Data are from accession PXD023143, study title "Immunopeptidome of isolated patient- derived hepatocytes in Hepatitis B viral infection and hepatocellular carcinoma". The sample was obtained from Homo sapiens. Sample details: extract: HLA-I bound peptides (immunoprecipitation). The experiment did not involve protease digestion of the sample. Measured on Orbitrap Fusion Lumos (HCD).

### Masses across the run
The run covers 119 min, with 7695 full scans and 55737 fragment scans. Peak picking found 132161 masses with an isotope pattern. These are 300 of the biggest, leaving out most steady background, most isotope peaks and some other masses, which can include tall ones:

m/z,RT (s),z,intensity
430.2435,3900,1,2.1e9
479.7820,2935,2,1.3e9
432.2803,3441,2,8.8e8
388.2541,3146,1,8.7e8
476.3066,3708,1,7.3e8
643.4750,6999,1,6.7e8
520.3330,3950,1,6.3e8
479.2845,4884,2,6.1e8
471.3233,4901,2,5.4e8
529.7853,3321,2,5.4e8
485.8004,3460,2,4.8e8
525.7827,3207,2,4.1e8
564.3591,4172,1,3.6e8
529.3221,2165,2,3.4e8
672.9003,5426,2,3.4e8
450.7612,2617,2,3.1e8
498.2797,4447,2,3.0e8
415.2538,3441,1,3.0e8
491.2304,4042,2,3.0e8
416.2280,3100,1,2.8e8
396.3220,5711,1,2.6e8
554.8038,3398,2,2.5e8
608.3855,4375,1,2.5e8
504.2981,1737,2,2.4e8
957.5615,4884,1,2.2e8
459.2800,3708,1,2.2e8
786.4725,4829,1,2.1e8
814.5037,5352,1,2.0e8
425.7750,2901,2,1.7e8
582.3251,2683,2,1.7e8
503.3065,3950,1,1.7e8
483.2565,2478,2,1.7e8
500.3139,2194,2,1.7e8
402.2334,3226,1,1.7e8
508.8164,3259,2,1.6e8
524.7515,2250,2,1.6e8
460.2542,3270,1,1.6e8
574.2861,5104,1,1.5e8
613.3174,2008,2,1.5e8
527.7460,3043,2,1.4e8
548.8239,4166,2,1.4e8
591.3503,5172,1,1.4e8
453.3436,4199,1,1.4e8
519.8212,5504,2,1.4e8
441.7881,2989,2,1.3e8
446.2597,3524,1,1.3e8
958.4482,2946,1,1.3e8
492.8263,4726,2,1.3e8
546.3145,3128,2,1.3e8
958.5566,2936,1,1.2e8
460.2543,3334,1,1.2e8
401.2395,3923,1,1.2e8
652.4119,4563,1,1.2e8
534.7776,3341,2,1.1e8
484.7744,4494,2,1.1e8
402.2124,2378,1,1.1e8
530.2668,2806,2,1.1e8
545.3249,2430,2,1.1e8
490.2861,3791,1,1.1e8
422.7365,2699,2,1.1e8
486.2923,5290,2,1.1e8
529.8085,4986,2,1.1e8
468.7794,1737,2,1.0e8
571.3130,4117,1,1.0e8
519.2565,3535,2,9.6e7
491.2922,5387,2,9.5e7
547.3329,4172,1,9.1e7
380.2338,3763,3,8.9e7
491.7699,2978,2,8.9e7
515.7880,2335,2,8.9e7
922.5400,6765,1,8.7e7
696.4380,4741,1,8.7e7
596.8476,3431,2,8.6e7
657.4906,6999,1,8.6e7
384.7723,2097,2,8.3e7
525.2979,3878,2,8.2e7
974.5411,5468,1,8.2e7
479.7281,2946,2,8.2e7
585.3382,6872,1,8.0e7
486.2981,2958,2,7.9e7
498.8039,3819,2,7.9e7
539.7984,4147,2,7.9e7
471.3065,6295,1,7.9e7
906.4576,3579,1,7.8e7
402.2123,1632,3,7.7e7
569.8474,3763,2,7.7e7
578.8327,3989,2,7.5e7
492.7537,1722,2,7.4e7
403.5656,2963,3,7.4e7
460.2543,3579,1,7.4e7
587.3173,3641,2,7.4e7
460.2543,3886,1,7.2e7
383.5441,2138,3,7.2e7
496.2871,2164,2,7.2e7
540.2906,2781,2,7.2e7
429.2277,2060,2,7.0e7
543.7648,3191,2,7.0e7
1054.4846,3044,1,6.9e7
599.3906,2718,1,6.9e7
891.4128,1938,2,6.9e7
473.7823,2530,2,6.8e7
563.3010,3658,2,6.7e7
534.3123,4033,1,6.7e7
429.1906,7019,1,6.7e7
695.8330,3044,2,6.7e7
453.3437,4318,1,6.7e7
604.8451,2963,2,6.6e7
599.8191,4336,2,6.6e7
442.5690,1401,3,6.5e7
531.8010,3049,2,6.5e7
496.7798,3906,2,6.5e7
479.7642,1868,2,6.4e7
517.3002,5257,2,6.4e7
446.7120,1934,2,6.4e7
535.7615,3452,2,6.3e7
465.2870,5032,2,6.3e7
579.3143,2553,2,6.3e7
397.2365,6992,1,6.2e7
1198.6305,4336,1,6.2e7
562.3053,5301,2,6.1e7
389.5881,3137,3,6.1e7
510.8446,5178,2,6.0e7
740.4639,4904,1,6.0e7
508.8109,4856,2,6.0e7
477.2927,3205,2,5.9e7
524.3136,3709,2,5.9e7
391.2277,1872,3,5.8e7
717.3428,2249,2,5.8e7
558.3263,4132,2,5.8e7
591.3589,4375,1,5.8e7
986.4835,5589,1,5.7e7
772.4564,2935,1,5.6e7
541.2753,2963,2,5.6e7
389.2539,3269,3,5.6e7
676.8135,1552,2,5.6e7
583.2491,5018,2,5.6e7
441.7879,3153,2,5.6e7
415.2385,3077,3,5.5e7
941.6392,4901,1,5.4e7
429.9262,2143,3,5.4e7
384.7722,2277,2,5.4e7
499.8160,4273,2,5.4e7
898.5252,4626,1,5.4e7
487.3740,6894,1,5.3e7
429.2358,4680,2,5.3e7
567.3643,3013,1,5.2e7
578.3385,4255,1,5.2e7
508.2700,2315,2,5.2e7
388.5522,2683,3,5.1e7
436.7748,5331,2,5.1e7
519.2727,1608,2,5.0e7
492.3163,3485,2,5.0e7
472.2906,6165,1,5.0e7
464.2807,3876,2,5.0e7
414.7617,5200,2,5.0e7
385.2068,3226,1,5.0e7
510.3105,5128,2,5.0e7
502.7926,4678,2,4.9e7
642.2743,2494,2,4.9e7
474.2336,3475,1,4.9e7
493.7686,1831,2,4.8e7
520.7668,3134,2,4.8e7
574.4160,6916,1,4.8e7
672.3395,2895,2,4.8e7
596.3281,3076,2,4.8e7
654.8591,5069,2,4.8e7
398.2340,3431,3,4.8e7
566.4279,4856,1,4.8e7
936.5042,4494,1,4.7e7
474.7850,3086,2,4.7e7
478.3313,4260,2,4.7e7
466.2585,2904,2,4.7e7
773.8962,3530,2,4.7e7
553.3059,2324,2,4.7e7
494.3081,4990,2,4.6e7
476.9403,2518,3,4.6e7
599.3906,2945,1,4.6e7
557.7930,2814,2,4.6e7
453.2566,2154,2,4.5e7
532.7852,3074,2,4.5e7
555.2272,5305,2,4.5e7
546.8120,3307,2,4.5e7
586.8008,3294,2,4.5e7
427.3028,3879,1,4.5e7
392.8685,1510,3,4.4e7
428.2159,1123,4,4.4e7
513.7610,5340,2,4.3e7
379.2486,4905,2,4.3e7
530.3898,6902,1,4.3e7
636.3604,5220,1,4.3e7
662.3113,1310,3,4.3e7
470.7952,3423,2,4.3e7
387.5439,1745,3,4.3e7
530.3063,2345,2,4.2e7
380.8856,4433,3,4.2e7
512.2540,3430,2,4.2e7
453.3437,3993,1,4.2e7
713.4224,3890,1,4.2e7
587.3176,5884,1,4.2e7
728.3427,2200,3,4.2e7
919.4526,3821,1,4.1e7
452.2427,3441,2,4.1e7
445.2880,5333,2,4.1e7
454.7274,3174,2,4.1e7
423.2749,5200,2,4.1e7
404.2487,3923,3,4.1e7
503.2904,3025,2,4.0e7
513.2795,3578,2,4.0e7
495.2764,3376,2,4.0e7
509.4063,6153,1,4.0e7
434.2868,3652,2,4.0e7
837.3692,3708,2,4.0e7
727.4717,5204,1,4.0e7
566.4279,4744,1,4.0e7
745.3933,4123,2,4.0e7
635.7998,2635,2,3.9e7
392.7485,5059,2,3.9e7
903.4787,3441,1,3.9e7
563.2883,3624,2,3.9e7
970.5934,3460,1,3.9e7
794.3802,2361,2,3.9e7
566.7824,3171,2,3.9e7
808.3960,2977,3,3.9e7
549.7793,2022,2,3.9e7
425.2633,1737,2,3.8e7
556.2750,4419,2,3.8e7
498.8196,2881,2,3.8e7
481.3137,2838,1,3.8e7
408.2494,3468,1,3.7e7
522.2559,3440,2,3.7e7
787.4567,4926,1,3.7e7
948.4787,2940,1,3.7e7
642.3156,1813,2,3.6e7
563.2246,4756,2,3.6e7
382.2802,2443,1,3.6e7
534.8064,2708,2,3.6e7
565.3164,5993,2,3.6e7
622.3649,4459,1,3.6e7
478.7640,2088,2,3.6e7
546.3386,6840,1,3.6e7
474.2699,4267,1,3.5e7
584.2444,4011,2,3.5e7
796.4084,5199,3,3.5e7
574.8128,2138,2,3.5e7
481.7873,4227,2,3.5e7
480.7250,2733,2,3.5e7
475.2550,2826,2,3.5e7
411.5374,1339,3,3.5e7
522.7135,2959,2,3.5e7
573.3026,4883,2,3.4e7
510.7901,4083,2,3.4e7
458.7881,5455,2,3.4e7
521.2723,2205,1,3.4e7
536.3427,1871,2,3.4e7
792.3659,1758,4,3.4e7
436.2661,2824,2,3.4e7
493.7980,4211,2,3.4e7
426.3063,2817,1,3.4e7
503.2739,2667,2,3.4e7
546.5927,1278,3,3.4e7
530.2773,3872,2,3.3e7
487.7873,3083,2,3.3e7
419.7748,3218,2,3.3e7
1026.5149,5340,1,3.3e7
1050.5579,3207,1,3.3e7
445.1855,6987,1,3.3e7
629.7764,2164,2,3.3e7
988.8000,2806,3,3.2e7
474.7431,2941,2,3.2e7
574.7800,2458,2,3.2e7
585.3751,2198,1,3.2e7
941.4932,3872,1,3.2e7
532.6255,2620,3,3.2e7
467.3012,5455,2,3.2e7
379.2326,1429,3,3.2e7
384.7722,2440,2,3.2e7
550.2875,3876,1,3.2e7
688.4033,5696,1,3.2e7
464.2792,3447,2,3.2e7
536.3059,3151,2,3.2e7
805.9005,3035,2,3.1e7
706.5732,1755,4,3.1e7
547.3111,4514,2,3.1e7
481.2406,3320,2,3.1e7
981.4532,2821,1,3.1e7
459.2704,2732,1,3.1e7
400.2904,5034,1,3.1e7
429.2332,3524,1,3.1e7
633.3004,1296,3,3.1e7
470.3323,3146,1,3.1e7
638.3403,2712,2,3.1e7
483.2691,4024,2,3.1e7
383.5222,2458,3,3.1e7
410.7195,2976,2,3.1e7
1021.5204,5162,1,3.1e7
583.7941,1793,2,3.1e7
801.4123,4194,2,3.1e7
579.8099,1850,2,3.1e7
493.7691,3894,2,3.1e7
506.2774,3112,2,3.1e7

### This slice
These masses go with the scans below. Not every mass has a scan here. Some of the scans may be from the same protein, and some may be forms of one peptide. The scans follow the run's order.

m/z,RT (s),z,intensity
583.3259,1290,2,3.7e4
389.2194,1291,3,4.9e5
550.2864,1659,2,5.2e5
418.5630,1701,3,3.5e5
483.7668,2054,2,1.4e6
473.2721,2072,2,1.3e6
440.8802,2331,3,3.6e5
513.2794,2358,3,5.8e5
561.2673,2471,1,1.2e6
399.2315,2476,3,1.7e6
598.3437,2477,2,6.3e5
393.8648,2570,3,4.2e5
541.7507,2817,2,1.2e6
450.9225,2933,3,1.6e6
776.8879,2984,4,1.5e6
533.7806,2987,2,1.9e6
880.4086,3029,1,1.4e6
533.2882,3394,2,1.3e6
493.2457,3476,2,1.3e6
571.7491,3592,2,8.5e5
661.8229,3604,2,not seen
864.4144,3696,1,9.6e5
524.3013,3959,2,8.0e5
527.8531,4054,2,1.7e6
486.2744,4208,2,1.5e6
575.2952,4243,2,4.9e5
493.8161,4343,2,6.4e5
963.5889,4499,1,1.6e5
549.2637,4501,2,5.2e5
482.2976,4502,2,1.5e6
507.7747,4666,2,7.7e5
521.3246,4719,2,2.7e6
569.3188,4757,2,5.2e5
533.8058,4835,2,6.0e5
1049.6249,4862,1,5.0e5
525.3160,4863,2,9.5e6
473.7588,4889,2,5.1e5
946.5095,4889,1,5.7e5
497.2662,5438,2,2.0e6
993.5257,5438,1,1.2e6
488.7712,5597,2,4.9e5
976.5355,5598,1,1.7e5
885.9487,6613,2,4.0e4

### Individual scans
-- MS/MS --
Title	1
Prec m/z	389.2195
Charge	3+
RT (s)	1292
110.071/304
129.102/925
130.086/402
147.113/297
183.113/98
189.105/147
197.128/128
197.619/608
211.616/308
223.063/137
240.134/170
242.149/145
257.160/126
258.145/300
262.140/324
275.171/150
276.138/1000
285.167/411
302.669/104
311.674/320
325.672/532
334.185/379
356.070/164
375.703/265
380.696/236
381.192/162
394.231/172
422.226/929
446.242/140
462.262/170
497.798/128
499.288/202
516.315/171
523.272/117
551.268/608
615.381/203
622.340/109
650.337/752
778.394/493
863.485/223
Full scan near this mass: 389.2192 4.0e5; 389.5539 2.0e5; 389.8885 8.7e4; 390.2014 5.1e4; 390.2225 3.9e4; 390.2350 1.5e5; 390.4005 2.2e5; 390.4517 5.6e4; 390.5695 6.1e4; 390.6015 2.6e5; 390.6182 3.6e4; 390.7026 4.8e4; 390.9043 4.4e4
Proposed peptides:
1. RQHEVQLQK (confidence 99%)
Source protein: Histone deacetylase 5 (HDAC5, Q9UQL6)
Peak annotations: b4++ (276.138) | b3 (422.226) | y1-H2O (129.102) | b5 (650.337) | b4 (551.268) | b5++ (325.672) | b6 (778.394) | b2 (285.167) | y1-NH3 (130.086) | b3++ (211.616) | imm(H) (110.071) | y2-NH3 (258.145) | y1 (147.113) | b6-H2O++ (380.696) | y5 (615.381) | y4-NH3 (499.288) | a3 (394.231) | y4 (516.315) | y2 (275.171) | int QL (242.149) | b7++ (446.242) | y2-H2O (257.160) | a4 (523.272) | a5 (622.340)

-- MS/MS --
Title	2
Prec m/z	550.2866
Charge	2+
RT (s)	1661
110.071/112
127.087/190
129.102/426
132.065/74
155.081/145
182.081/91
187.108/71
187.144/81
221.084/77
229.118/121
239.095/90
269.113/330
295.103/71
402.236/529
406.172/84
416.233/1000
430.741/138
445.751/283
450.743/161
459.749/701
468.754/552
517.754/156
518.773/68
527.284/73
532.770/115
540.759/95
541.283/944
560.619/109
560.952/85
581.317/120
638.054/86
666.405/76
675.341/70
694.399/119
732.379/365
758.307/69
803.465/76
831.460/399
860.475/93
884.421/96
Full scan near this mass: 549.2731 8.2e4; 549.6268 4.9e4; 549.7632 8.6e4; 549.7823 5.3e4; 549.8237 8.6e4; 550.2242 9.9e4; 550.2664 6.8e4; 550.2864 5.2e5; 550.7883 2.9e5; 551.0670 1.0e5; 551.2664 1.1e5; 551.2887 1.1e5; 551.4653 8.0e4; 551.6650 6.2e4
Proposed peptides:
1. [-17.0265]-QQKGRLHSY (confidence 99%)
Source protein: Lipid transferase CIDEB (CIDEB, Q9UHD4)
Peak annotations: b7++ (416.233) | prec-H2O++ (541.283) | b8++ (459.749) | b7 (831.460) | y6 (732.379) | y2 (269.113) | b8-H2O++ (450.743) | y7++ (430.741) | b5 (581.317) | b6 (694.399) | imm(H) (110.071) | y7 (860.475) | y1 (182.081) | y3 (406.172) | a6 (666.405) | a7 (803.465)

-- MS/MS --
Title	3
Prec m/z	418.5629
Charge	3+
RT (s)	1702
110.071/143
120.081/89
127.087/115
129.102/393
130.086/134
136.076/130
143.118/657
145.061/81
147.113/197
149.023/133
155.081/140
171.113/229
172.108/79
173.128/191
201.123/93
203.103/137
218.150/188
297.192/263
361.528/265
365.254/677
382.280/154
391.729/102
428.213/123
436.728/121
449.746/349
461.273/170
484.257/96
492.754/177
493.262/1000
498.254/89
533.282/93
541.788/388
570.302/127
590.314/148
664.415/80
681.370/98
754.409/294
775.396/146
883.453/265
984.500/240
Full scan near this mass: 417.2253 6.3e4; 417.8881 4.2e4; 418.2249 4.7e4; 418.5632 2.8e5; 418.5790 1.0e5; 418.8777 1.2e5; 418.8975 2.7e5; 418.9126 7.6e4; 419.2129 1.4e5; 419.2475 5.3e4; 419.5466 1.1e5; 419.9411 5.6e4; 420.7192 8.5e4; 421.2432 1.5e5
Proposed peptides:
1. AVVTESQTYKK (confidence 99%)
Source protein: E3 ubiquitin-protein ligase HERC2 (HERC2, O95714)
Peak annotations: a2 (143.118) | y1-H2O (129.102) | y6 (754.409) | y7 (883.453) | y8 (984.500) | b2 (171.113) | y1 (147.113) | y8++ (492.754) | y1-NH3 (130.086) | imm(Y) (136.076) | y9-H2O++ (533.282)

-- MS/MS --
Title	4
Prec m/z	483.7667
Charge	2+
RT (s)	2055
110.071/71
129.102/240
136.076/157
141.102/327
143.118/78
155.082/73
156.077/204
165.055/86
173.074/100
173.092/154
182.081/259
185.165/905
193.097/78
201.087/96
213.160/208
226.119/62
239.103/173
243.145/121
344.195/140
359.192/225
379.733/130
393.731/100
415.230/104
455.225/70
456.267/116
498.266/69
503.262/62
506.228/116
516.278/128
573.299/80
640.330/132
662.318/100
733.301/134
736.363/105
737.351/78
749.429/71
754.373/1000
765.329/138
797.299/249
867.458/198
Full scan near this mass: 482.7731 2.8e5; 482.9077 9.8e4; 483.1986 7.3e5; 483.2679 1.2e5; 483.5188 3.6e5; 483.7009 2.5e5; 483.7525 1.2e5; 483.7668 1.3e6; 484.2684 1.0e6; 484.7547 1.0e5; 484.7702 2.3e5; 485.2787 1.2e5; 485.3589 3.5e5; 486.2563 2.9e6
Proposed peptides:
1. VINKTATGY (confidence 99%)
Source protein: Phosphatidylinositol 3-kinase regulatory subunit alpha (PIK3R1, P27986)
Peak annotations: y7 (754.373) | a2 (185.165) | y1 (182.081) | b2 (213.160) | y8 (867.458) | y2 (239.103) | imm(Y) (136.076) | int TA (173.092) | int NKT (344.195) | y6 (640.330) | int NK (243.145) | y7-H2O (736.363) | int NKTA (415.230) | y7-NH3 (737.351) | int TA-H2O (155.082)

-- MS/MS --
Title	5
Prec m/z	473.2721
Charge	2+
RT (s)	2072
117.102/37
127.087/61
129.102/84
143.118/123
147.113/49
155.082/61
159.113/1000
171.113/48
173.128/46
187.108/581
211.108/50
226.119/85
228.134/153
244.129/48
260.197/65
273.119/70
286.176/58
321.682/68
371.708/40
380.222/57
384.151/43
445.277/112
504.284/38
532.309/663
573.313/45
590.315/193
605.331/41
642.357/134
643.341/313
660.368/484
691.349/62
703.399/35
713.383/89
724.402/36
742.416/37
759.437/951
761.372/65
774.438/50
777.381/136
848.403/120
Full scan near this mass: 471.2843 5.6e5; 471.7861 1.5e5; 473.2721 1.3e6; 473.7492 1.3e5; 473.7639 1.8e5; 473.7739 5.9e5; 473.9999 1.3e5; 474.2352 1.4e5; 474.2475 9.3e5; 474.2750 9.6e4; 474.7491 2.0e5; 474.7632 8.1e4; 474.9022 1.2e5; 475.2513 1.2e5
Proposed peptides:
1. SVVQSGQLK (confidence 99%)
Source protein: Cytosolic endo-beta-N-acetylglucosaminidase (ENGASE, Q8NFI3)
Peak annotations: a2 (159.113) | y7 (759.437) | y5 (532.309) | b2 (187.108) | y6 (660.368) | y6-NH3 (643.341) | int VQ (228.134) | y6-H2O (642.357) | y4 (445.277) | y1-H2O (129.102) | int QSG (273.119) | y6-H2O++ (321.682) | y2 (260.197) | b3 (286.176) | y7++ (380.222) | y1 (147.113) | y7-NH3++ (371.708) | y7-NH3 (742.416)
Probable co-eluting peptide: ATALPTGTSK (2+), giving b3 (244.129) | y6 (590.315) | y7 (703.399) | b8 (713.383) | y8 (774.438)

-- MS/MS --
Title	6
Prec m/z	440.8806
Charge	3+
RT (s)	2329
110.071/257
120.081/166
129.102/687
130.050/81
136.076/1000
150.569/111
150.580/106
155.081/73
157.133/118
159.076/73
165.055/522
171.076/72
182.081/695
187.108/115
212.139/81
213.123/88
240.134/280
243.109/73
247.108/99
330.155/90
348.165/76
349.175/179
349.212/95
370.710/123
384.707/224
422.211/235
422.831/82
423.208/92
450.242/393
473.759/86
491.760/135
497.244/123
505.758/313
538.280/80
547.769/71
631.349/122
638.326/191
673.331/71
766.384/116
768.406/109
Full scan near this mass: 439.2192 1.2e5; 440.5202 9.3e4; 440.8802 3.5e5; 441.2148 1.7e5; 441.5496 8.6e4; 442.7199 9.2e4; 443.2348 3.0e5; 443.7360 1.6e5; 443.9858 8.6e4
Proposed peptides:
1. KM[+15.9949]IELHNQEY (confidence 90%)
Source protein: Procathepsin L (CTSL, P07711)
Peak annotations: imm(Y) (136.076) | y1 (182.081) | b8++ (505.758) | imm(H) (110.071) | b6++ (384.707) | b8-NH3++ (497.244) | b5 (631.349) | b6 (768.406) | b2-CH4SO (212.139)

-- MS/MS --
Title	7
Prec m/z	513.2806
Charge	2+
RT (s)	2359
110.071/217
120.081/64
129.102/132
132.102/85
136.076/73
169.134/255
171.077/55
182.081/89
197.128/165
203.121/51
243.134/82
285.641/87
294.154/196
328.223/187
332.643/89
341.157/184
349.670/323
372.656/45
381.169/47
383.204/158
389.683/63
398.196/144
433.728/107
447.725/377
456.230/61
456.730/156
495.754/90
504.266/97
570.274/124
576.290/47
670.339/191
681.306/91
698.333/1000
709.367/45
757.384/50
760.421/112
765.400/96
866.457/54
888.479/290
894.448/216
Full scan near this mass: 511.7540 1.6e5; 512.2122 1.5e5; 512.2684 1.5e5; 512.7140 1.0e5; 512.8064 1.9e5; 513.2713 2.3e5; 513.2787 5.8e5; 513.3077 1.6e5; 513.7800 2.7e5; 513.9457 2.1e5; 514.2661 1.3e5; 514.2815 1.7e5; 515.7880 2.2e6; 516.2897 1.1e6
Proposed peptides: unidentified

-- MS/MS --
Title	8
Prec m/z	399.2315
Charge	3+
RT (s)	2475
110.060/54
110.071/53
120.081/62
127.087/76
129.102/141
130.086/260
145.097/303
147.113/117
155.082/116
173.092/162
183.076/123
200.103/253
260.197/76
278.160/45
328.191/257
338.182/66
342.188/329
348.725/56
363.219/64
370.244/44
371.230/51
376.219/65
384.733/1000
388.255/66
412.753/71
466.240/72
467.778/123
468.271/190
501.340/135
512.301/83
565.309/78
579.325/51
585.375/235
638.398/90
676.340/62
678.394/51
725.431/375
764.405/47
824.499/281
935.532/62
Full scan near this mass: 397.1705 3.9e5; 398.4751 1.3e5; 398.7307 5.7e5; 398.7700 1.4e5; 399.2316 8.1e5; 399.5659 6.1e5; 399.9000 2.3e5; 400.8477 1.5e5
Proposed peptides:
1. ATAQVSHLQLK (confidence 99%)
Source protein: FK506-binding protein 15 (FKBP15, Q5T1M5)
Peak annotations: y6 (725.431) | a2 (145.097) | y7 (824.499) | y1-NH3 (130.086) | int AQ (200.103) | y8-NH3++ (468.271) | b2 (173.092) | y1-H2O (129.102) | y4 (501.340) | y8-H2O++ (467.778) | y1 (147.113) | b2-H2O (155.082) | y5 (638.398) | y9++ (512.301) | y2 (260.197) | int SHLQ (466.240) | y7++ (412.753) | y3 (388.255) | int SHL (338.182) | y6++ (363.219) | y8-NH3 (935.532) | imm(H) (110.071) | y3-NH3 (371.230) | y3-H2O (370.244)

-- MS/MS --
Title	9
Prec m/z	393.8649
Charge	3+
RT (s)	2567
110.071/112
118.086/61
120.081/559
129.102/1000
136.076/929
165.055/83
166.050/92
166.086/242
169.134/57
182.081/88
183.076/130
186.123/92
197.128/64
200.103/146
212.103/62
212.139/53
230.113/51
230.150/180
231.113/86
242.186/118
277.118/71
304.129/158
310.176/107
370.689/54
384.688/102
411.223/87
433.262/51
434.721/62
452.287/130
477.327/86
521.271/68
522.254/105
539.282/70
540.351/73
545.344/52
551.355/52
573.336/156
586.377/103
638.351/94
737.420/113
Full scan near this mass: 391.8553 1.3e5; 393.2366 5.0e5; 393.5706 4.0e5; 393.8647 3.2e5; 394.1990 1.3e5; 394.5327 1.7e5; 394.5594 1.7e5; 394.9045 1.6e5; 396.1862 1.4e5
Proposed peptides:
1. KLHEYNTQF (confidence 90%)
Source protein: Phosphatidylinositol 3-kinase regulatory subunit alpha (PIK3R1, P27986)
Peak annotations: imm(Y) (136.076) | imm(F) (120.081) | y1 (166.086) | b2 (242.186) | imm(H) (110.071) | b6-NH3++ (384.688) | y2-NH3 (277.118) | b7-H2O++ (434.721)

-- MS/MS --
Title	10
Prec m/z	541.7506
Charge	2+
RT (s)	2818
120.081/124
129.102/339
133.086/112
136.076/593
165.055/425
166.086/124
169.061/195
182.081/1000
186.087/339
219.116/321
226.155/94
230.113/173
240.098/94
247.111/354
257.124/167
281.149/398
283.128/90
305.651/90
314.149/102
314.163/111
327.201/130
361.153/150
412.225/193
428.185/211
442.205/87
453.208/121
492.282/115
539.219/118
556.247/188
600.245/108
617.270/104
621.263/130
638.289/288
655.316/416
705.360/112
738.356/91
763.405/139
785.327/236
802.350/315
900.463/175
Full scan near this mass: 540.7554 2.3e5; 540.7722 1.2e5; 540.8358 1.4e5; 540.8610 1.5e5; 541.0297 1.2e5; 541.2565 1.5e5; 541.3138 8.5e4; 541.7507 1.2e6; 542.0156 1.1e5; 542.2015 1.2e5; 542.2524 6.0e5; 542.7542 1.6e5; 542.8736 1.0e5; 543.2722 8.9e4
Proposed peptides:
1. GQQQNVM[+15.9949]VY (confidence 99%)
Source protein: Nuclear transcription factor Y subunit beta (NFYB, P25208)
Peak annotations: y1 (182.081) | imm(Y) (136.076) | b6 (655.316) | y2 (281.149) | int VM[+15.9949] (247.111) | b2 (186.087) | int VM[+15.9949]-CO (219.116) | b7 (802.350) | b6-NH3 (638.289) | b7-NH3 (785.327) | y3 (428.185) | b2-NH3 (169.061) | b5 (556.247) | int QQ (257.124) | int NVM[+15.9949] (361.153) | b5-NH3 (539.219) | y6-CH4SO (705.360) | b3 (314.149) | b7-CH4SO (738.356) | b4 (442.205)

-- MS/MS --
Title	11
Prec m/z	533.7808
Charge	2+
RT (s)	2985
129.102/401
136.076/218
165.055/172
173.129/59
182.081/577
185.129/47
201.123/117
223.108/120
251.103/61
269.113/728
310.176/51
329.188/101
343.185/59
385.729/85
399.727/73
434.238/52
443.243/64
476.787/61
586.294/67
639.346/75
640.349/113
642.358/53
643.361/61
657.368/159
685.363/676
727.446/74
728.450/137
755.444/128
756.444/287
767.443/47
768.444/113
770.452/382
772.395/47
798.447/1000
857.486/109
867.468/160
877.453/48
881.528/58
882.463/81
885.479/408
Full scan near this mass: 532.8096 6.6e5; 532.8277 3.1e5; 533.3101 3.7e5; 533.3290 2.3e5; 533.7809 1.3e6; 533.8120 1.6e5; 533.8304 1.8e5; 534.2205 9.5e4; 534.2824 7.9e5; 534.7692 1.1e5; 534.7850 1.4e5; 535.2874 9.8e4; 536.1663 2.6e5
Proposed peptides:
1. SPTRSGVLSY (confidence 99%)
Source protein: Lipid transferase CIDEB (CIDEB, Q9UHD4)
Peak annotations: b8 (798.447) | y2 (269.113) | b7 (685.363) | y1 (182.081) | b9 (885.479) | a8 (770.452) | imm(Y) (136.076) | b9-H2O (867.468) | a7 (657.368) | int LS (201.123) | a9 (857.486) | y8 (882.463) | b8++ (399.727) | b6 (586.294) | b9++ (443.243) | y2-H2O (251.103) | int LS-CO (173.129) | b7++ (343.185) | b9-H2O++ (434.238)

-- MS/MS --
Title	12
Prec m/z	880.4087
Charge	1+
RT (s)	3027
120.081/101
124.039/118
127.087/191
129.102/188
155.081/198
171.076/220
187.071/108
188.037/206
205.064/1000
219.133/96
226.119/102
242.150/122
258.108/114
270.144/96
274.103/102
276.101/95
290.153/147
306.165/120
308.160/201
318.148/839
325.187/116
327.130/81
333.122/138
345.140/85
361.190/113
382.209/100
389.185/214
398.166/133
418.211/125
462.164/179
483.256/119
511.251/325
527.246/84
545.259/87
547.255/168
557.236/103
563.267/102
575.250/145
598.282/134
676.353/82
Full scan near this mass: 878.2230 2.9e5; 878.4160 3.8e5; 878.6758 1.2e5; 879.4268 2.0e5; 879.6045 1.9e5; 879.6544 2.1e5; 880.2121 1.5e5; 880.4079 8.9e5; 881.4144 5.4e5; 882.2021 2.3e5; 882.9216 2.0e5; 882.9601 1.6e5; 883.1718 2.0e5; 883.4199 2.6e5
Proposed peptides:
1. GM[+15.9949]IAGESSL (confidence 99%)
Source protein: Acetyl-CoA carboxylase 2 (ACACB, O00763) (or a close relative)
Peak annotations: b2 (205.064) | b3 (318.148) | b6-CH4SO (511.251) | b4 (389.185) | a6 (547.255) | a3 (290.153) | b6 (575.250) | b7-CH4SO (598.282) | int IAG (242.150) | y3 (306.165) | b4-CH4SO (325.187) | int AGE (258.108) | a4 (361.190) | int GE (187.071) | b6-H2O (557.236) | y6 (563.267) | int GES (274.103) | b5-CH4SO (382.209) | y2 (219.133) | y6-H2O (545.259) | int AGES (345.140) | y7 (676.353)

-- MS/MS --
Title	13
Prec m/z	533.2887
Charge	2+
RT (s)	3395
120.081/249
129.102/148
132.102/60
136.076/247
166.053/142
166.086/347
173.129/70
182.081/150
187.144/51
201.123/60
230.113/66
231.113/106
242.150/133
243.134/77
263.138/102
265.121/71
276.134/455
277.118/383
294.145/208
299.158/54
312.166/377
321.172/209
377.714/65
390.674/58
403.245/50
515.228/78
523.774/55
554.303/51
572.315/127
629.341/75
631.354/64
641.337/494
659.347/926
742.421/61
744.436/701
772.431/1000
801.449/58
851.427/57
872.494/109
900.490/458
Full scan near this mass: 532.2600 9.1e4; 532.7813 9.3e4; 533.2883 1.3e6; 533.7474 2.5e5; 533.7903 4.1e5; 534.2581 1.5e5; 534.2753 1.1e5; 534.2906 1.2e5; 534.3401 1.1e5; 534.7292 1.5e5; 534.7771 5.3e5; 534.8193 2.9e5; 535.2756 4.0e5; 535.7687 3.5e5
Proposed peptides:
1. RVTNTSIQF (confidence 98%)
Source protein: Patatin-like phospholipase domain-containing protein 2 (PNPLA2, Q96AD5)
Peak annotations: b7 (772.431) | b6 (659.347) | a7 (744.436) | b6-H2O (641.337) | b8 (900.490) | y2-H2O (276.134) | y2-NH3 (277.118) | y1 (166.086) | imm(F) (120.081) | b6-H2O++ (321.172) | y2 (294.145) | int IQ (242.150) | b5 (572.315) | a8 (872.494) | int VT-CO (173.129) | b7-H2O++ (377.714) | a6 (631.354) | int VT (201.123) | b5-H2O (554.303)

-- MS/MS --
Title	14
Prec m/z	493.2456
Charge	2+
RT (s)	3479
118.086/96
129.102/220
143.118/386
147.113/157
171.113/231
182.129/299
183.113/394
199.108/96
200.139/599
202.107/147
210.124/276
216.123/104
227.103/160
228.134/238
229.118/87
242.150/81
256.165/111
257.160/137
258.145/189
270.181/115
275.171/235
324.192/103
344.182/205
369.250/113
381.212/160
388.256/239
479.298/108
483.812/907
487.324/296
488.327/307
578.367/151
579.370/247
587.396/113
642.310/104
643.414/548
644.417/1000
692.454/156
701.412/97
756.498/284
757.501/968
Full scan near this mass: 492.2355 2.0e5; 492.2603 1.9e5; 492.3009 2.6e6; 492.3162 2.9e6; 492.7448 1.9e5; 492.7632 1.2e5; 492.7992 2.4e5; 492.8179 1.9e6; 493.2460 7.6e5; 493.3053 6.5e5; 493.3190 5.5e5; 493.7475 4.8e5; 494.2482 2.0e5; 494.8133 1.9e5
Proposed peptides:
1. GLVEENPEV (confidence 90%)
Source protein: Acetyl-CoA carboxylase 2 (ACACB, O00763)
Peak annotations: a2 (143.118) | b2 (171.113) | y3 (344.182) | b4-H2O (381.212) | b3 (270.181) | b6 (642.310) | y1 (118.086) | y2-H2O (229.118)

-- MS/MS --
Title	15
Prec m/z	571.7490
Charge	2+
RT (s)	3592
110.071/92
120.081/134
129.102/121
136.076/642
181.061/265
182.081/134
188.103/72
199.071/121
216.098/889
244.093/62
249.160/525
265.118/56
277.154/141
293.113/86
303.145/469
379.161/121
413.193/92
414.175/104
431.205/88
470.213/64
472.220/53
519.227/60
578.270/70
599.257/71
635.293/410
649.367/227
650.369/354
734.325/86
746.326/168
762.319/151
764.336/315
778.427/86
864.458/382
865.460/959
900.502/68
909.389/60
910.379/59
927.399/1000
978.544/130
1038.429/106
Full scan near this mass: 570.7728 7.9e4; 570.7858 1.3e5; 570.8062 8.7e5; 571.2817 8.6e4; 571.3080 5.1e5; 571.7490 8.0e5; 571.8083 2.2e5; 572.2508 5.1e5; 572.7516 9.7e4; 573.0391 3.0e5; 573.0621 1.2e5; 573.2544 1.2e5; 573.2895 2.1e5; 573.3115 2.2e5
Proposed peptides:
1. SQYEGFQHF (confidence 99%)
Source protein: Sorting nexin-33 (SNX33, Q8WV41)
Peak annotations: y7 (927.399) | b2 (216.098) | imm(Y) (136.076) | y2 (303.145) | y5 (635.293) | y6 (764.336) | y6-H2O (746.326) | imm(F) (120.081) | b2-NH3 (199.071) | b3 (379.161) | y8-NH3 (1038.429) | y3-NH3 (414.175) | imm(H) (110.071) | y3-H2O (413.193) | y3 (431.205) | int YE (293.113) | a2 (188.103) | y4 (578.270) | int GFQH (470.213) | y8-H2O++ (519.227) | y7-H2O (909.389) | y7-NH3 (910.379) | int YE-CO (265.118)

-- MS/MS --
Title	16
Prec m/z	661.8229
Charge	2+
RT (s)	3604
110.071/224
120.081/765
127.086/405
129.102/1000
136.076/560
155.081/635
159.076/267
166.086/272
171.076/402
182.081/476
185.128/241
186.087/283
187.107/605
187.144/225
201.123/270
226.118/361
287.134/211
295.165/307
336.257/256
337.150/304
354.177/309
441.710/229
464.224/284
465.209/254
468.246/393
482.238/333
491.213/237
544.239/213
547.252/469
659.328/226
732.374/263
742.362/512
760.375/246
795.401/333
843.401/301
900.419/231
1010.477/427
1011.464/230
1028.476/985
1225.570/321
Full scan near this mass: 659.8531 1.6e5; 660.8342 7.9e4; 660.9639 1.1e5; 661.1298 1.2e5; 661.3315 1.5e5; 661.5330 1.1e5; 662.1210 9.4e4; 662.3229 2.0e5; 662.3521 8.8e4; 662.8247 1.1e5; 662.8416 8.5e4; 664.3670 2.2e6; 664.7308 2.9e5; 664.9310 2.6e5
Proposed peptides:
1. QPQQPYTGQIY (confidence 99%)
Source protein: Protein YIPF5 (YIPF5, Q969M3)
Peak annotations: b9 (1028.476) | imm(Y) (136.076) | y1 (182.081) | int PYTGQ (547.252) | b9-H2O (1010.477) | b2 (226.118) | b4 (482.238) | b3 (354.177) | y2 (295.165) | b3-NH3 (337.150) | b7 (843.401) | b4-H2O (464.224) | b4-NH3 (465.209) | b8 (900.419) | b9-NH3 (1011.464) | int TGQ (287.134)

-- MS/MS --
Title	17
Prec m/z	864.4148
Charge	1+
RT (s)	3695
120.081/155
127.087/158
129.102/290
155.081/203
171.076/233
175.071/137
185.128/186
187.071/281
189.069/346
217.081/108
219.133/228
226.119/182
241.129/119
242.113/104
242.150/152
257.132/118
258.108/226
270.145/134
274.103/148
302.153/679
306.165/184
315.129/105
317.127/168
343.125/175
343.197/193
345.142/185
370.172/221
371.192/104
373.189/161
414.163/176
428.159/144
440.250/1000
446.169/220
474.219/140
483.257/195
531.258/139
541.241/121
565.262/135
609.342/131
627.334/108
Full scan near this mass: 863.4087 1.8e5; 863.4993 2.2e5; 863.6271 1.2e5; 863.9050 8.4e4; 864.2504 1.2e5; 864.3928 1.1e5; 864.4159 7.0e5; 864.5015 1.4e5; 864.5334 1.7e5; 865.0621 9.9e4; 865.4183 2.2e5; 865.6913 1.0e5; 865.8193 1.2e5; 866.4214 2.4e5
Compared with scan 12, this peptide measures about 15.99 Da lighter. Recurring here: that scan's y2 and y3. Moved by the same mass: scan 12's b2 to 189.069, b3 to 302.153, b4 to 373.189.
Proposed peptides:
1. GMIAGESSL (confidence 99%)
Source protein: Acetyl-CoA carboxylase 2 (ACACB, O00763) (or a close relative)
Peak annotations: b3 (302.153) | b2 (189.069) | y2 (219.133) | int AGE (258.108) | int AGES (345.142) | y3 (306.165) | b4 (373.189) | int IAG (242.150) | int GES (274.103) | y5-H2O (474.219) | b6-H2O (541.241) | int IAGE (371.192)

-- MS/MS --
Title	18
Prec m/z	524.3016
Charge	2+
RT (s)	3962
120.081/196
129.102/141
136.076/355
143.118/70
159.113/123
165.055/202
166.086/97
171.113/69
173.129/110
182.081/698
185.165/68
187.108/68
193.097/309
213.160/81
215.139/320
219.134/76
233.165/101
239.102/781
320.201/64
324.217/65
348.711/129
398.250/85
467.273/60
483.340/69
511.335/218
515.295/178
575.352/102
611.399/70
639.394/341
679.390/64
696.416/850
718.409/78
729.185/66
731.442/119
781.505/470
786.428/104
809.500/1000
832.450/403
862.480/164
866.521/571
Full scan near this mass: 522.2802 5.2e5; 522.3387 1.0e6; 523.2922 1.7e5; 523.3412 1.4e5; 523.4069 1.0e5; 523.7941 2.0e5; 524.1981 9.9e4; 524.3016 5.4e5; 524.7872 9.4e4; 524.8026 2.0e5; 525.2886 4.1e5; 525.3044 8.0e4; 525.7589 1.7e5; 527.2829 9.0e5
Proposed peptides:
1. RQILQGLGY (confidence 99%)
Source protein: Mitogen-activated protein kinase kinase kinase 6 (MAP3K6, O95382)
Peak annotations: b7 (809.500) | b6 (696.416) | y2 (239.102) | y1 (182.081) | b8 (866.521) | a7 (781.505) | imm(Y) (136.076) | b5 (639.394) | b4 (511.335) | prec-H2O++ (515.295) | b6++ (348.711) | b3 (398.250) | int GL-CO (143.118) | a5 (611.399) | a4 (483.340) | int GL (171.113) | b5++ (320.201) | b6-NH3 (679.390)

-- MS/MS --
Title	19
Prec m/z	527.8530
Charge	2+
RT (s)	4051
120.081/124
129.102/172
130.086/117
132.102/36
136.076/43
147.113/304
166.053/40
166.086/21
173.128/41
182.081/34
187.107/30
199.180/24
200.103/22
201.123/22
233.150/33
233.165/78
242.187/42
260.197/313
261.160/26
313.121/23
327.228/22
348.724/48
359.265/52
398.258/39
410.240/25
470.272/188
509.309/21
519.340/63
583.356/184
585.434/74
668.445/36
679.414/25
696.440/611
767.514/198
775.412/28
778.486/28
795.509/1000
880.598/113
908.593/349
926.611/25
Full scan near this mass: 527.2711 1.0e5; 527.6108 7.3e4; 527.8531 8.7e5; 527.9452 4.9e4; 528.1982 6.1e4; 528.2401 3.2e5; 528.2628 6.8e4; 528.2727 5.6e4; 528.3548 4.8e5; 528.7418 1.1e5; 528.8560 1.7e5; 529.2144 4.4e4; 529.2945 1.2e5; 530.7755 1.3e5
Proposed peptides:
1. RVVDLLVIK (confidence 99%)
Source protein: NADH dehydrogenase [ubiquinone] 1 alpha subcomplex subunit 6 (NDUFA6, P56556)
Peak annotations: b7 (795.509) | b6 (696.440) | b8 (908.593) | y2 (260.197) | y1 (147.113) | a7 (767.514) | b4 (470.272) | b5 (583.356) | y1-H2O (129.102) | y1-NH3 (130.086) | a8 (880.598) | y5 (585.434) | prec-NH3++ (519.340) | y3 (359.265) | b6++ (348.724) | y2-H2O (242.187) | b7++ (398.258) | a6 (668.445) | b7-NH3 (778.486) | b6-NH3 (679.414)

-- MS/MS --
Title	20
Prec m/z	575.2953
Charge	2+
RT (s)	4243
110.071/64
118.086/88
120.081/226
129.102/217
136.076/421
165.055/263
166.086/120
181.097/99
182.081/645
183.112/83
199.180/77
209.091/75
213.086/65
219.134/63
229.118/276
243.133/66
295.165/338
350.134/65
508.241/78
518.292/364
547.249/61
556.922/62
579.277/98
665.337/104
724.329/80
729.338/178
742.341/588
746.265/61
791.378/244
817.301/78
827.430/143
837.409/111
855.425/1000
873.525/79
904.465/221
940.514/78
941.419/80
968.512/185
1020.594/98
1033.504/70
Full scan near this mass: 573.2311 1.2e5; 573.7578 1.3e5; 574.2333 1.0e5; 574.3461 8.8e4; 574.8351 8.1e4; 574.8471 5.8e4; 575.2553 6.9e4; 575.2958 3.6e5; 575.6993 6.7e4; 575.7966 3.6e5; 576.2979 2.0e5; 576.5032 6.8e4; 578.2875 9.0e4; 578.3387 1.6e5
Proposed peptides:
1. KTYDAYILY (confidence 99%)
Source protein: Interleukin-1 receptor type 1 (IL1R1, P14778)
Peak annotations: b7 (855.425) | y1 (182.081) | b6 (742.341) | imm(Y) (136.076) | y2 (295.165) | b8 (968.512) | a7 (827.430) | b7-H2O (837.409) | b5 (579.277) | b6-H2O (724.329) | b4 (508.241) | a8 (940.514) | int YDA (350.134)

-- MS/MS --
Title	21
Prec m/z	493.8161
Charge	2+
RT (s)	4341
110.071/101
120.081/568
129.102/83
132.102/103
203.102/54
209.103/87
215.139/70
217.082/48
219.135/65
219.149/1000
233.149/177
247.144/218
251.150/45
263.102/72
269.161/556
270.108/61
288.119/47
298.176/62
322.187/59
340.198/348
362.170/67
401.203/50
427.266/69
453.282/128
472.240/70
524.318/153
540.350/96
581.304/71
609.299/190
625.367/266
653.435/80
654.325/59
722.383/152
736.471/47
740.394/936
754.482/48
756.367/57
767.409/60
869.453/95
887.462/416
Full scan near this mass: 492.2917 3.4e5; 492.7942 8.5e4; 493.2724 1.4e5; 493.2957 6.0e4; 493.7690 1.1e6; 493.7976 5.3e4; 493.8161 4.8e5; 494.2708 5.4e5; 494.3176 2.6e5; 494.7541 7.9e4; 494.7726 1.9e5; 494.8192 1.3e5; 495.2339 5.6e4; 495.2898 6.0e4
Proposed peptides:
1. GQKLILTTL (confidence 90%)
Source protein: Protein lin-54 homolog (LIN54, Q6MZP7)
Peak annotations: y2 (233.149) | y1 (132.102) | b5 (540.350) | b6 (653.435) | y2-H2O (215.139) | b4 (427.266) | b7 (754.482) | b7-H2O (736.471)
Probable co-eluting peptide: VFDTAIAHL (2+), giving b2 (247.144) | y2 (269.161) | y3 (340.198) | b3 (362.170) | y4 (453.282) | y5 (524.318) | y6 (625.367) | y7 (740.394) | y8 (887.462)

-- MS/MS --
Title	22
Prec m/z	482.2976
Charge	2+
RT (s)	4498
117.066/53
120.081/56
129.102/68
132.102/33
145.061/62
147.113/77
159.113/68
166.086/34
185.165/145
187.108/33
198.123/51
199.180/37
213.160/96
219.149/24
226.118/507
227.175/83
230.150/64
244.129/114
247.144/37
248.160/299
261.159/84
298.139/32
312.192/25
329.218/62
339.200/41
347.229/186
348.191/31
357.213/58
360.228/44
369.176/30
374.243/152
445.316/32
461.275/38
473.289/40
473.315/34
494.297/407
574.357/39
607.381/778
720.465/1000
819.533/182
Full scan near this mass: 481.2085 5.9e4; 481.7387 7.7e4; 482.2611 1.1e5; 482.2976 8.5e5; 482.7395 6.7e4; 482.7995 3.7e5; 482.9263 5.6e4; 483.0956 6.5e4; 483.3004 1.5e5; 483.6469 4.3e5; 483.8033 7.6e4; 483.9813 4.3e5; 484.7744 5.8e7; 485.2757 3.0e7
Proposed peptides:
1. GSVLLFVTK (confidence 99%)
Source protein: ATP-dependent RNA helicase DDX42 (DDX42, Q86XP3)
Peak annotations: y6 (720.465) | y5 (607.381) | b3-H2O (226.118) | y4 (494.297) | y2 (248.160) | y3 (347.229) | y7 (819.533) | int LLF (374.243) | int VL-CO (185.165) | b3 (244.129) | int VL (213.160) | int LF (261.159) | int LL (227.175) | y1 (147.113) | y1-H2O (129.102) | int SV-CO (159.113) | y2-H2O (230.150) | y3-H2O (329.218) | b2 (145.061) | b4 (357.213) | imm(F) (120.081) | a2 (117.066) | int LFV (360.228) | b4-H2O (339.200) | prec-H2O++ (473.289) | int LFVT (461.275) | int FV (247.144) | int LL-CO (199.180) | int VLLF (473.315) | int SV (187.108) | int FVT (348.191) | int FV-CO (219.149)

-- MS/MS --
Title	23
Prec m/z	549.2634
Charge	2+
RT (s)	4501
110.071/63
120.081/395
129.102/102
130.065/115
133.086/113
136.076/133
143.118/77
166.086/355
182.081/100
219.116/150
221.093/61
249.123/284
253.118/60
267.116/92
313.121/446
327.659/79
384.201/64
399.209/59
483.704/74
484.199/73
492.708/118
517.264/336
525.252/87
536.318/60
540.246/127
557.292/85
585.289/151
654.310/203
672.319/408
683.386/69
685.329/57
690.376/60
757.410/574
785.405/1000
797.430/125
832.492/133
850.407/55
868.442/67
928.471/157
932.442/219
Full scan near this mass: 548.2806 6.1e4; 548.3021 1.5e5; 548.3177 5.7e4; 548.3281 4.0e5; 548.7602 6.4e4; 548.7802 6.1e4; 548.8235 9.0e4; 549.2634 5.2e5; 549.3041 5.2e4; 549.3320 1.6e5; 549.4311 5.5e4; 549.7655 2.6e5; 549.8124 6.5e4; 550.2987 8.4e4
Proposed peptides:
1. RQNWSIM[+15.9949]F (confidence 99%)
Source protein: FK506-binding protein 15 (FKBP15, Q5T1M5)
Peak annotations: b6 (785.405) | a6 (757.410) | y2 (313.121) | b5 (672.319) | imm(F) (120.081) | y1 (166.086) | prec-CH4SO++ (517.264) | y2-CH4SO (249.123) | b7 (932.442) | b5-H2O (654.310) | b4 (585.289) | a4 (557.292) | b5-H2O++ (327.659) | b7-CH4SO (868.442) | b6-H2O++ (384.201) | b3 (399.209)
Probable co-eluting peptide: AVMNFVVRY (2+), giving y1 (182.081) | y4 (536.318) | y5 (683.386) | y6 (797.430) | y7 (928.471)

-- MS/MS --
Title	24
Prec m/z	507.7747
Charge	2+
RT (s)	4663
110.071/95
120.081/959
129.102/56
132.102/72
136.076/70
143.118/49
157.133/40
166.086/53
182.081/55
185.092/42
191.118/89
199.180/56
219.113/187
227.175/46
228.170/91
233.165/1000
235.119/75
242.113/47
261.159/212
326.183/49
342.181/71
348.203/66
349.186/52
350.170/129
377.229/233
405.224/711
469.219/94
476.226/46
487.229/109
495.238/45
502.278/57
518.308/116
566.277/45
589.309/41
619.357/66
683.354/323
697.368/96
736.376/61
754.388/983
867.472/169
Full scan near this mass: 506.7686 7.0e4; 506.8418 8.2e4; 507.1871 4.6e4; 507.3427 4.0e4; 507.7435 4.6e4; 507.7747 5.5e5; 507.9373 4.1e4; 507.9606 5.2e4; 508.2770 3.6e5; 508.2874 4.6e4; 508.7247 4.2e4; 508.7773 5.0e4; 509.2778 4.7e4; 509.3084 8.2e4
Proposed peptides:
1. FLGPLHPSF (confidence 99%)
Source protein: Patatin-like phospholipase domain-containing protein 2 (PNPLA2, Q96AD5)
Peak annotations: a2 (233.165) | y7 (754.388) | imm(F) (120.081) | int GPLH (405.224) | b2 (261.159) | y8 (867.472) | y3 (350.170) | y4 (487.229) | y6 (697.368) | imm(H) (110.071) | y4-H2O (469.219) | int HP (235.119) | int PLH (348.203) | y7-H2O (736.376) | y1 (166.086) | y6++ (349.186) | int PS (185.092)

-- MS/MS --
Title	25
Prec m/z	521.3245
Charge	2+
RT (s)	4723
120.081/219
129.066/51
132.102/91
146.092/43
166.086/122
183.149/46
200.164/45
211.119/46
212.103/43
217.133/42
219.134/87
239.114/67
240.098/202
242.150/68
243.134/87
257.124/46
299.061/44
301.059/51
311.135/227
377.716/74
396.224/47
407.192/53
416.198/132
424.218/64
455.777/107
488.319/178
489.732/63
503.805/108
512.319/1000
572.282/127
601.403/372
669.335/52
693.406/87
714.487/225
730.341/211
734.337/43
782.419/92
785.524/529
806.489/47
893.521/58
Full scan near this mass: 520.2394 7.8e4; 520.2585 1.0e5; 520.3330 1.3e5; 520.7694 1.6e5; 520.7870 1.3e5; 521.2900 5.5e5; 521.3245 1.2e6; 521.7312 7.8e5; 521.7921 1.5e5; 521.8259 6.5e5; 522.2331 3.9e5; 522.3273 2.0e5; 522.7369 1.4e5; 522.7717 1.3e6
Proposed peptides:
1. QQALLRISL (confidence 99%)
Source protein: SERTA domain-containing protein 3 (SERTAD3, Q9UJW9)
Peak annotations: prec-H2O++ (512.319) | y7 (785.524) | y5 (601.403) | b3-NH3 (311.135) | y6 (714.487) | b2-NH3 (240.098) | y4 (488.319) | b8++ (455.777) | y1 (132.102) | b6-NH3 (693.406) | y2 (219.134) | b2-H2O (239.114) | b4-NH3 (424.218) | b8-NH3 (893.521) | b7-NH3 (806.489) | b2 (257.124)

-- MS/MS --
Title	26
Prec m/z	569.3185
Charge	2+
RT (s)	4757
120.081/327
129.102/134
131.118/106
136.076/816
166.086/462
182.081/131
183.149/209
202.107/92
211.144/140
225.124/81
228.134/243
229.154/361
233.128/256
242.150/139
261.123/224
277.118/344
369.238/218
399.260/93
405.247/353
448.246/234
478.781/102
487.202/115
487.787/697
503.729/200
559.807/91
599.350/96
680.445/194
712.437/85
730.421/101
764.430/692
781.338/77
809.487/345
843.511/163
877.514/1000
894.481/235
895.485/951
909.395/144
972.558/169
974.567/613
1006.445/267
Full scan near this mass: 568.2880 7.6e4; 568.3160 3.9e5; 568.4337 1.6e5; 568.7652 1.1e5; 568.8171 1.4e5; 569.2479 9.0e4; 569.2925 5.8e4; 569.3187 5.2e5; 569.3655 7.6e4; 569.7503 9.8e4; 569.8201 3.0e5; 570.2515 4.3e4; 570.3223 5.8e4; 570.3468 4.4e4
Proposed peptides:
1. YPITRVIEF (confidence 99%)
Source protein: Interleukin-1 receptor type 1 (IL1R1, P14778)
Peak annotations: y7 (877.514) | imm(Y) (136.076) | y8++ (487.787) | y6 (764.430) | y8 (974.567) | y1 (166.086) | y2-H2O (277.118) | imm(F) (120.081) | a2 (233.128) | b2 (261.123) | int PI-CO (183.149) | int PITRVI (680.445) | b8 (972.558) | b7 (843.511) | int PI (211.144) | y8-H2O++ (478.781) | b6 (730.421)

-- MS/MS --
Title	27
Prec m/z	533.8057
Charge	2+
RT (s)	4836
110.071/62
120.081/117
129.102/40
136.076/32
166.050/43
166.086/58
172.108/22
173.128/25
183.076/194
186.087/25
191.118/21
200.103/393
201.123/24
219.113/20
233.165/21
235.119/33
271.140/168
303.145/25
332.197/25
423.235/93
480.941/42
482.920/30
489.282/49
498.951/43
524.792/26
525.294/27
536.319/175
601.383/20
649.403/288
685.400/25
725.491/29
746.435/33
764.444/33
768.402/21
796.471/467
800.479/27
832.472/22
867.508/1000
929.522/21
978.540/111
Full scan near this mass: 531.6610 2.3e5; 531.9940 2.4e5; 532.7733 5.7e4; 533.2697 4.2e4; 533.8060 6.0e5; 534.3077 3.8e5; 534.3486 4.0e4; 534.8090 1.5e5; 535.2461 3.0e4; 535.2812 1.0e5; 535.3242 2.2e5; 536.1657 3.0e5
Proposed peptides:
1. AQAFLLRTF (confidence 99%)
Source protein: Mitogen-activated protein kinase kinase kinase 6 (MAP3K6, O95382)
Peak annotations: y7 (867.508) | y6 (796.471) | b2 (200.103) | y5 (649.403) | b2-NH3 (183.076) | y4 (536.319) | b3 (271.140) | imm(F) (120.081) | y8-NH3 (978.540) | y3 (423.235) | y1 (166.086) | y8-H2O++ (489.282) | b7 (800.479) | prec-NH3++ (525.294) | int AFL (332.197) | a2 (172.108) | int AF-CO (191.118) | int AF (219.113)

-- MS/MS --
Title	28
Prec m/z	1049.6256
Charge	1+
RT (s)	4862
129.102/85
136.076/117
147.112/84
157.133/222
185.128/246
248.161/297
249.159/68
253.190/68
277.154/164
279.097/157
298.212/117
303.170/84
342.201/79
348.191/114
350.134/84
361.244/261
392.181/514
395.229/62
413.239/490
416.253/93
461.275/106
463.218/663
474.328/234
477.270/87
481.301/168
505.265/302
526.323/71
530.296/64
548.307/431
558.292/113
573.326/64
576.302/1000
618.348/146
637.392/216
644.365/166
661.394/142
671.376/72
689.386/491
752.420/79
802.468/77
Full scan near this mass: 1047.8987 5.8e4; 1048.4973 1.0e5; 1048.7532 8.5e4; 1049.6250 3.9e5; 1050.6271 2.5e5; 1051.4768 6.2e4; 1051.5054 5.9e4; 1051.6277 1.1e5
Proposed peptides:
1. AILDYLITK (confidence 99%)
Source protein: Endoribonuclease Dicer (DICER1, Q9UPY3)
Peak annotations: b5 (576.302) | int LDY (392.181) | b6 (689.386) | b4 (413.239) | a5 (548.307) | int ILDY (505.265) | y2 (248.161) | y3 (361.244) | b2 (185.128) | y4 (474.328) | a2 (157.133) | y5 (637.392) | int YL (277.154) | int DY (279.097) | a6 (661.394) | imm(Y) (136.076) | b3 (298.212) | b5-H2O (558.292) | y1-H2O (129.102) | y1 (147.112) | int ILD (342.201) | y6 (752.420) | b7 (802.468) | b6-H2O (671.376) | int YL-CO (249.159) | b4-H2O (395.229)

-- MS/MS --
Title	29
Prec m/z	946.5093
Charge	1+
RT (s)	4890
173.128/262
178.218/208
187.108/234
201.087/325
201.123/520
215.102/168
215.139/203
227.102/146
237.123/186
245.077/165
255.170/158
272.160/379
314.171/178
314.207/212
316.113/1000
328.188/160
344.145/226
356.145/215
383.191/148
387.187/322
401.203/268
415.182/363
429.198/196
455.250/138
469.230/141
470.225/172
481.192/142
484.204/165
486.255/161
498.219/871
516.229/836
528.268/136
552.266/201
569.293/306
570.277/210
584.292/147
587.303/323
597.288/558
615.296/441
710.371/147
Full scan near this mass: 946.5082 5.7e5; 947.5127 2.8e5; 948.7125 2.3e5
Proposed peptides:
1. SLAEDVLTV (confidence 98%)
Source protein: Alpha-1-syntrophin (SNTA1, Q13424)
Peak annotations: int AED (316.113) | b5-H2O (498.219) | b5 (516.229) | b6-H2O (597.288) | b2 (201.123) | b6 (615.296) | b3 (272.160) | int AEDV (415.182) | a6 (587.303) | b4 (401.203) | a2 (173.128) | int EDV (344.145) | y3-H2O (314.207) | int LAED (429.198) | int LAE (314.171) | int DVL (328.188) | b4-H2O (383.191) | b7-H2O (710.371)

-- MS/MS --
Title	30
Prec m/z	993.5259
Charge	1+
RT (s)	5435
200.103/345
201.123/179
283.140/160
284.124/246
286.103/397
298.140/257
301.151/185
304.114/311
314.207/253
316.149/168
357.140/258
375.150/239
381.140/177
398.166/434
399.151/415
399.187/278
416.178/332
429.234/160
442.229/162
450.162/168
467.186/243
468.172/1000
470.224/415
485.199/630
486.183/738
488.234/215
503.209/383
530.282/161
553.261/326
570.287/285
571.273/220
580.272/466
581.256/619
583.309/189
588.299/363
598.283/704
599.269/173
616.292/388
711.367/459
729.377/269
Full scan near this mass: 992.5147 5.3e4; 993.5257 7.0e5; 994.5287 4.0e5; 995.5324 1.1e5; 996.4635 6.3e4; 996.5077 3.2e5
Proposed peptides:
1. QATDSILVF (confidence 99%)
Source protein: FK506-binding protein 15 (FKBP15, Q5T1M5)
Peak annotations: b5-NH3 (486.183) | b6-H2O (598.283) | b5-H2O (485.199) | b7-H2O (711.367) | b4-H2O (398.166) | b4-NH3 (399.151) | int TDS-H2O (286.103) | b6 (616.292) | b5 (503.209) | a6 (588.299) | b2 (200.103) | b4 (416.178) | int TDS (304.114) | b7 (729.377) | int DSI-H2O (298.140) | int SIL (314.207) | int ATDS (375.150) | b3 (301.151) | int SI (201.123) | b6-NH3 (599.269) | int DSI (316.149) | int DSIL (429.234)

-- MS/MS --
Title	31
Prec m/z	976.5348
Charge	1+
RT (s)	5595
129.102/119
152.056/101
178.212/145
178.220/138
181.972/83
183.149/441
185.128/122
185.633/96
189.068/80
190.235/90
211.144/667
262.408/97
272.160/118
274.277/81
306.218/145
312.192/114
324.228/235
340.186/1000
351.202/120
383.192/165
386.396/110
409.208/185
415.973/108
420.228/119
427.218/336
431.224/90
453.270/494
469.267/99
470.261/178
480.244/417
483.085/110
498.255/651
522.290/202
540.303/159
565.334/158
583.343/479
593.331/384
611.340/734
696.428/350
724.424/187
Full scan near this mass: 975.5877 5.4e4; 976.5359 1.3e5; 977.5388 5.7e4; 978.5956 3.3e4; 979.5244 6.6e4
Proposed peptides:
1. LPLESALSF (confidence 99%)
Source protein: Patatin-like phospholipase domain-containing protein 2 (PNPLA2, Q96AD5)
Peak annotations: int PLE (340.186) | b6 (611.340) | b2 (211.144) | int PLESA (498.255) | b4 (453.270) | a6 (583.343) | a2 (183.149) | b6-H2O (593.331) | a7 (696.428) | int PLES (427.218) | b3 (324.228) | b5-H2O (522.290) | b7 (724.424) | b5 (540.303) | int SAL (272.160)

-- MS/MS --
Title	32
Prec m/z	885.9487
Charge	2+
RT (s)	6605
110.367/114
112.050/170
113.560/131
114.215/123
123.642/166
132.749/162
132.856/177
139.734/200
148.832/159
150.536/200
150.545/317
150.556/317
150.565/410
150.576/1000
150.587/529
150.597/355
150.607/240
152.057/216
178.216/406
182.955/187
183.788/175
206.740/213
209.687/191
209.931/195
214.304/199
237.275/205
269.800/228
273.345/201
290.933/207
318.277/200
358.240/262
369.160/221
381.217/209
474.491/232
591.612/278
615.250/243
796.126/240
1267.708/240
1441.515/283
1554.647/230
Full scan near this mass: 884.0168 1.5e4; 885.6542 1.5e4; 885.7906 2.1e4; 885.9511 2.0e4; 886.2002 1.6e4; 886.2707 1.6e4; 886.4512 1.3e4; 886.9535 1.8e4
Proposed peptides:
1. SSGHRIVRRASSAGESN (confidence 30%)
Peak annotations: none

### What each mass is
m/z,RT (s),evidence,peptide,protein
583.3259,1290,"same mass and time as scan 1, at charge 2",RQHEVQLQK,HDAC5
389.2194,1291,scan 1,RQHEVQLQK,HDAC5
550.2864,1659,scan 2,[-17.0265]-QQKGRLHSY,CIDEB
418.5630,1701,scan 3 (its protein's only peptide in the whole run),AVVTESQTYKK,HERC2 (rests on one peptide)
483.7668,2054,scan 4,VINKTATGY,PIK3R1
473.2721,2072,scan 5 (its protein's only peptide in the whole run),SVVQSGQLK,ENGASE (rests on one peptide)
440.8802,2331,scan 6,KM[+15.9949]IELHNQEY,CTSL
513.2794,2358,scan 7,not assigned,-
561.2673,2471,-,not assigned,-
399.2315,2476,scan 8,ATAQVSHLQLK,FKBP15
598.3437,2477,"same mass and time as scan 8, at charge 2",ATAQVSHLQLK,FKBP15
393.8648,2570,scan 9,KLHEYNTQF,PIK3R1
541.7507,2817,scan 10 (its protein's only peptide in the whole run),GQQQNVM[+15.9949]VY,NFYB (rests on one peptide)
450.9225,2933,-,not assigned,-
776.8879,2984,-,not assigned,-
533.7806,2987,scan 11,SPTRSGVLSY,CIDEB
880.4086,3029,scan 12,GM[+15.9949]IAGESSL,ACACB (or a close relative)
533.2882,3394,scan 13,RVTNTSIQF,PNPLA2
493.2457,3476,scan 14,GLVEENPEV,ACACB
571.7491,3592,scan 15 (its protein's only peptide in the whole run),SQYEGFQHF,SNX33 (rests on one peptide)
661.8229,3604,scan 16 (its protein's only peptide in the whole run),QPQQPYTGQIY,YIPF5 (rests on one peptide)
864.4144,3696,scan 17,GMIAGESSL,ACACB (or a close relative)
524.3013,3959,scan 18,RQILQGLGY,MAP3K6
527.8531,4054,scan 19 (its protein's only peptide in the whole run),RVVDLLVIK,NDUFA6 (rests on one peptide)
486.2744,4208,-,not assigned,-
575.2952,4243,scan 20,KTYDAYILY,IL1R1
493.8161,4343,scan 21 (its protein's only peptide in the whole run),GQKLILTTL,LIN54 (rests on one peptide)
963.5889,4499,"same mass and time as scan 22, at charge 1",GSVLLFVTK,DDX42
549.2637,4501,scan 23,RQNWSIM[+15.9949]F,FKBP15
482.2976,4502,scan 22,GSVLLFVTK,DDX42
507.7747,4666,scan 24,FLGPLHPSF,PNPLA2
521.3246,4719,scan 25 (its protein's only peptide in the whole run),QQALLRISL,SERTAD3 (rests on one peptide)
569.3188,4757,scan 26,YPITRVIEF,IL1R1
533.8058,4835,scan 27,AQAFLLRTF,MAP3K6
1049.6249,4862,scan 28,AILDYLITK,DICER1
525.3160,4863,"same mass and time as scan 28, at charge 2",AILDYLITK,DICER1
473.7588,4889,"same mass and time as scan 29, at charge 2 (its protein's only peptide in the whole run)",SLAEDVLTV,SNTA1 (rests on one peptide)
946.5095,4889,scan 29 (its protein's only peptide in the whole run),SLAEDVLTV,SNTA1 (rests on one peptide)
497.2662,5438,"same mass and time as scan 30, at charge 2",QATDSILVF,FKBP15
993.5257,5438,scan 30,QATDSILVF,FKBP15
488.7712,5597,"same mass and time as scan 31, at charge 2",LPLESALSF,PNPLA2
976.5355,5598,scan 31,LPLESALSF,PNPLA2
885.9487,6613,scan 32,SSGHRIVRRASSAGESN (only a guess),-

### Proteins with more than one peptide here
- Scans 2 and 11: 2 peptides of Lipid transferase CIDEB (CIDEB, Q9UHD4). These scans cover residues 109-118 and 211-219 of its 219 residues.
- Scans 4 and 9: 2 peptides of Phosphatidylinositol 3-kinase regulatory subunit alpha (PIK3R1, P27986). These scans cover residues 448-456 and 671-679 of its 724 residues.
- Scans 8, 23 and 30: 3 peptides of FK506-binding protein 15 (FKBP15, Q5T1M5). These scans cover residues 147-154, 274-282 and 648-658 of its 1219 residues.
- Scans 12, 14 and 17: 2 peptides of Acetyl-CoA carboxylase 2 (ACACB, O00763). These scans cover residues 1912-1920 and 2417-2425 of its 2458 residues. 1 of the peptides could also come from a close relative.
- Scans 13, 24 and 31: 3 peptides of Patatin-like phospholipase domain-containing protein 2 (PNPLA2, Q96AD5). These scans cover residues 80-88, 206-214 and 340-348 of its 504 residues.
- Scans 18 and 27: 2 peptides of Mitogen-activated protein kinase kinase kinase 6 (MAP3K6, O95382). These scans cover residues 753-761 and 879-887 of its 1288 residues.
- Scans 20 and 26: 2 peptides of Interleukin-1 receptor type 1 (IL1R1, P14778). These scans cover residues 207-215 and 383-391 of its 569 residues.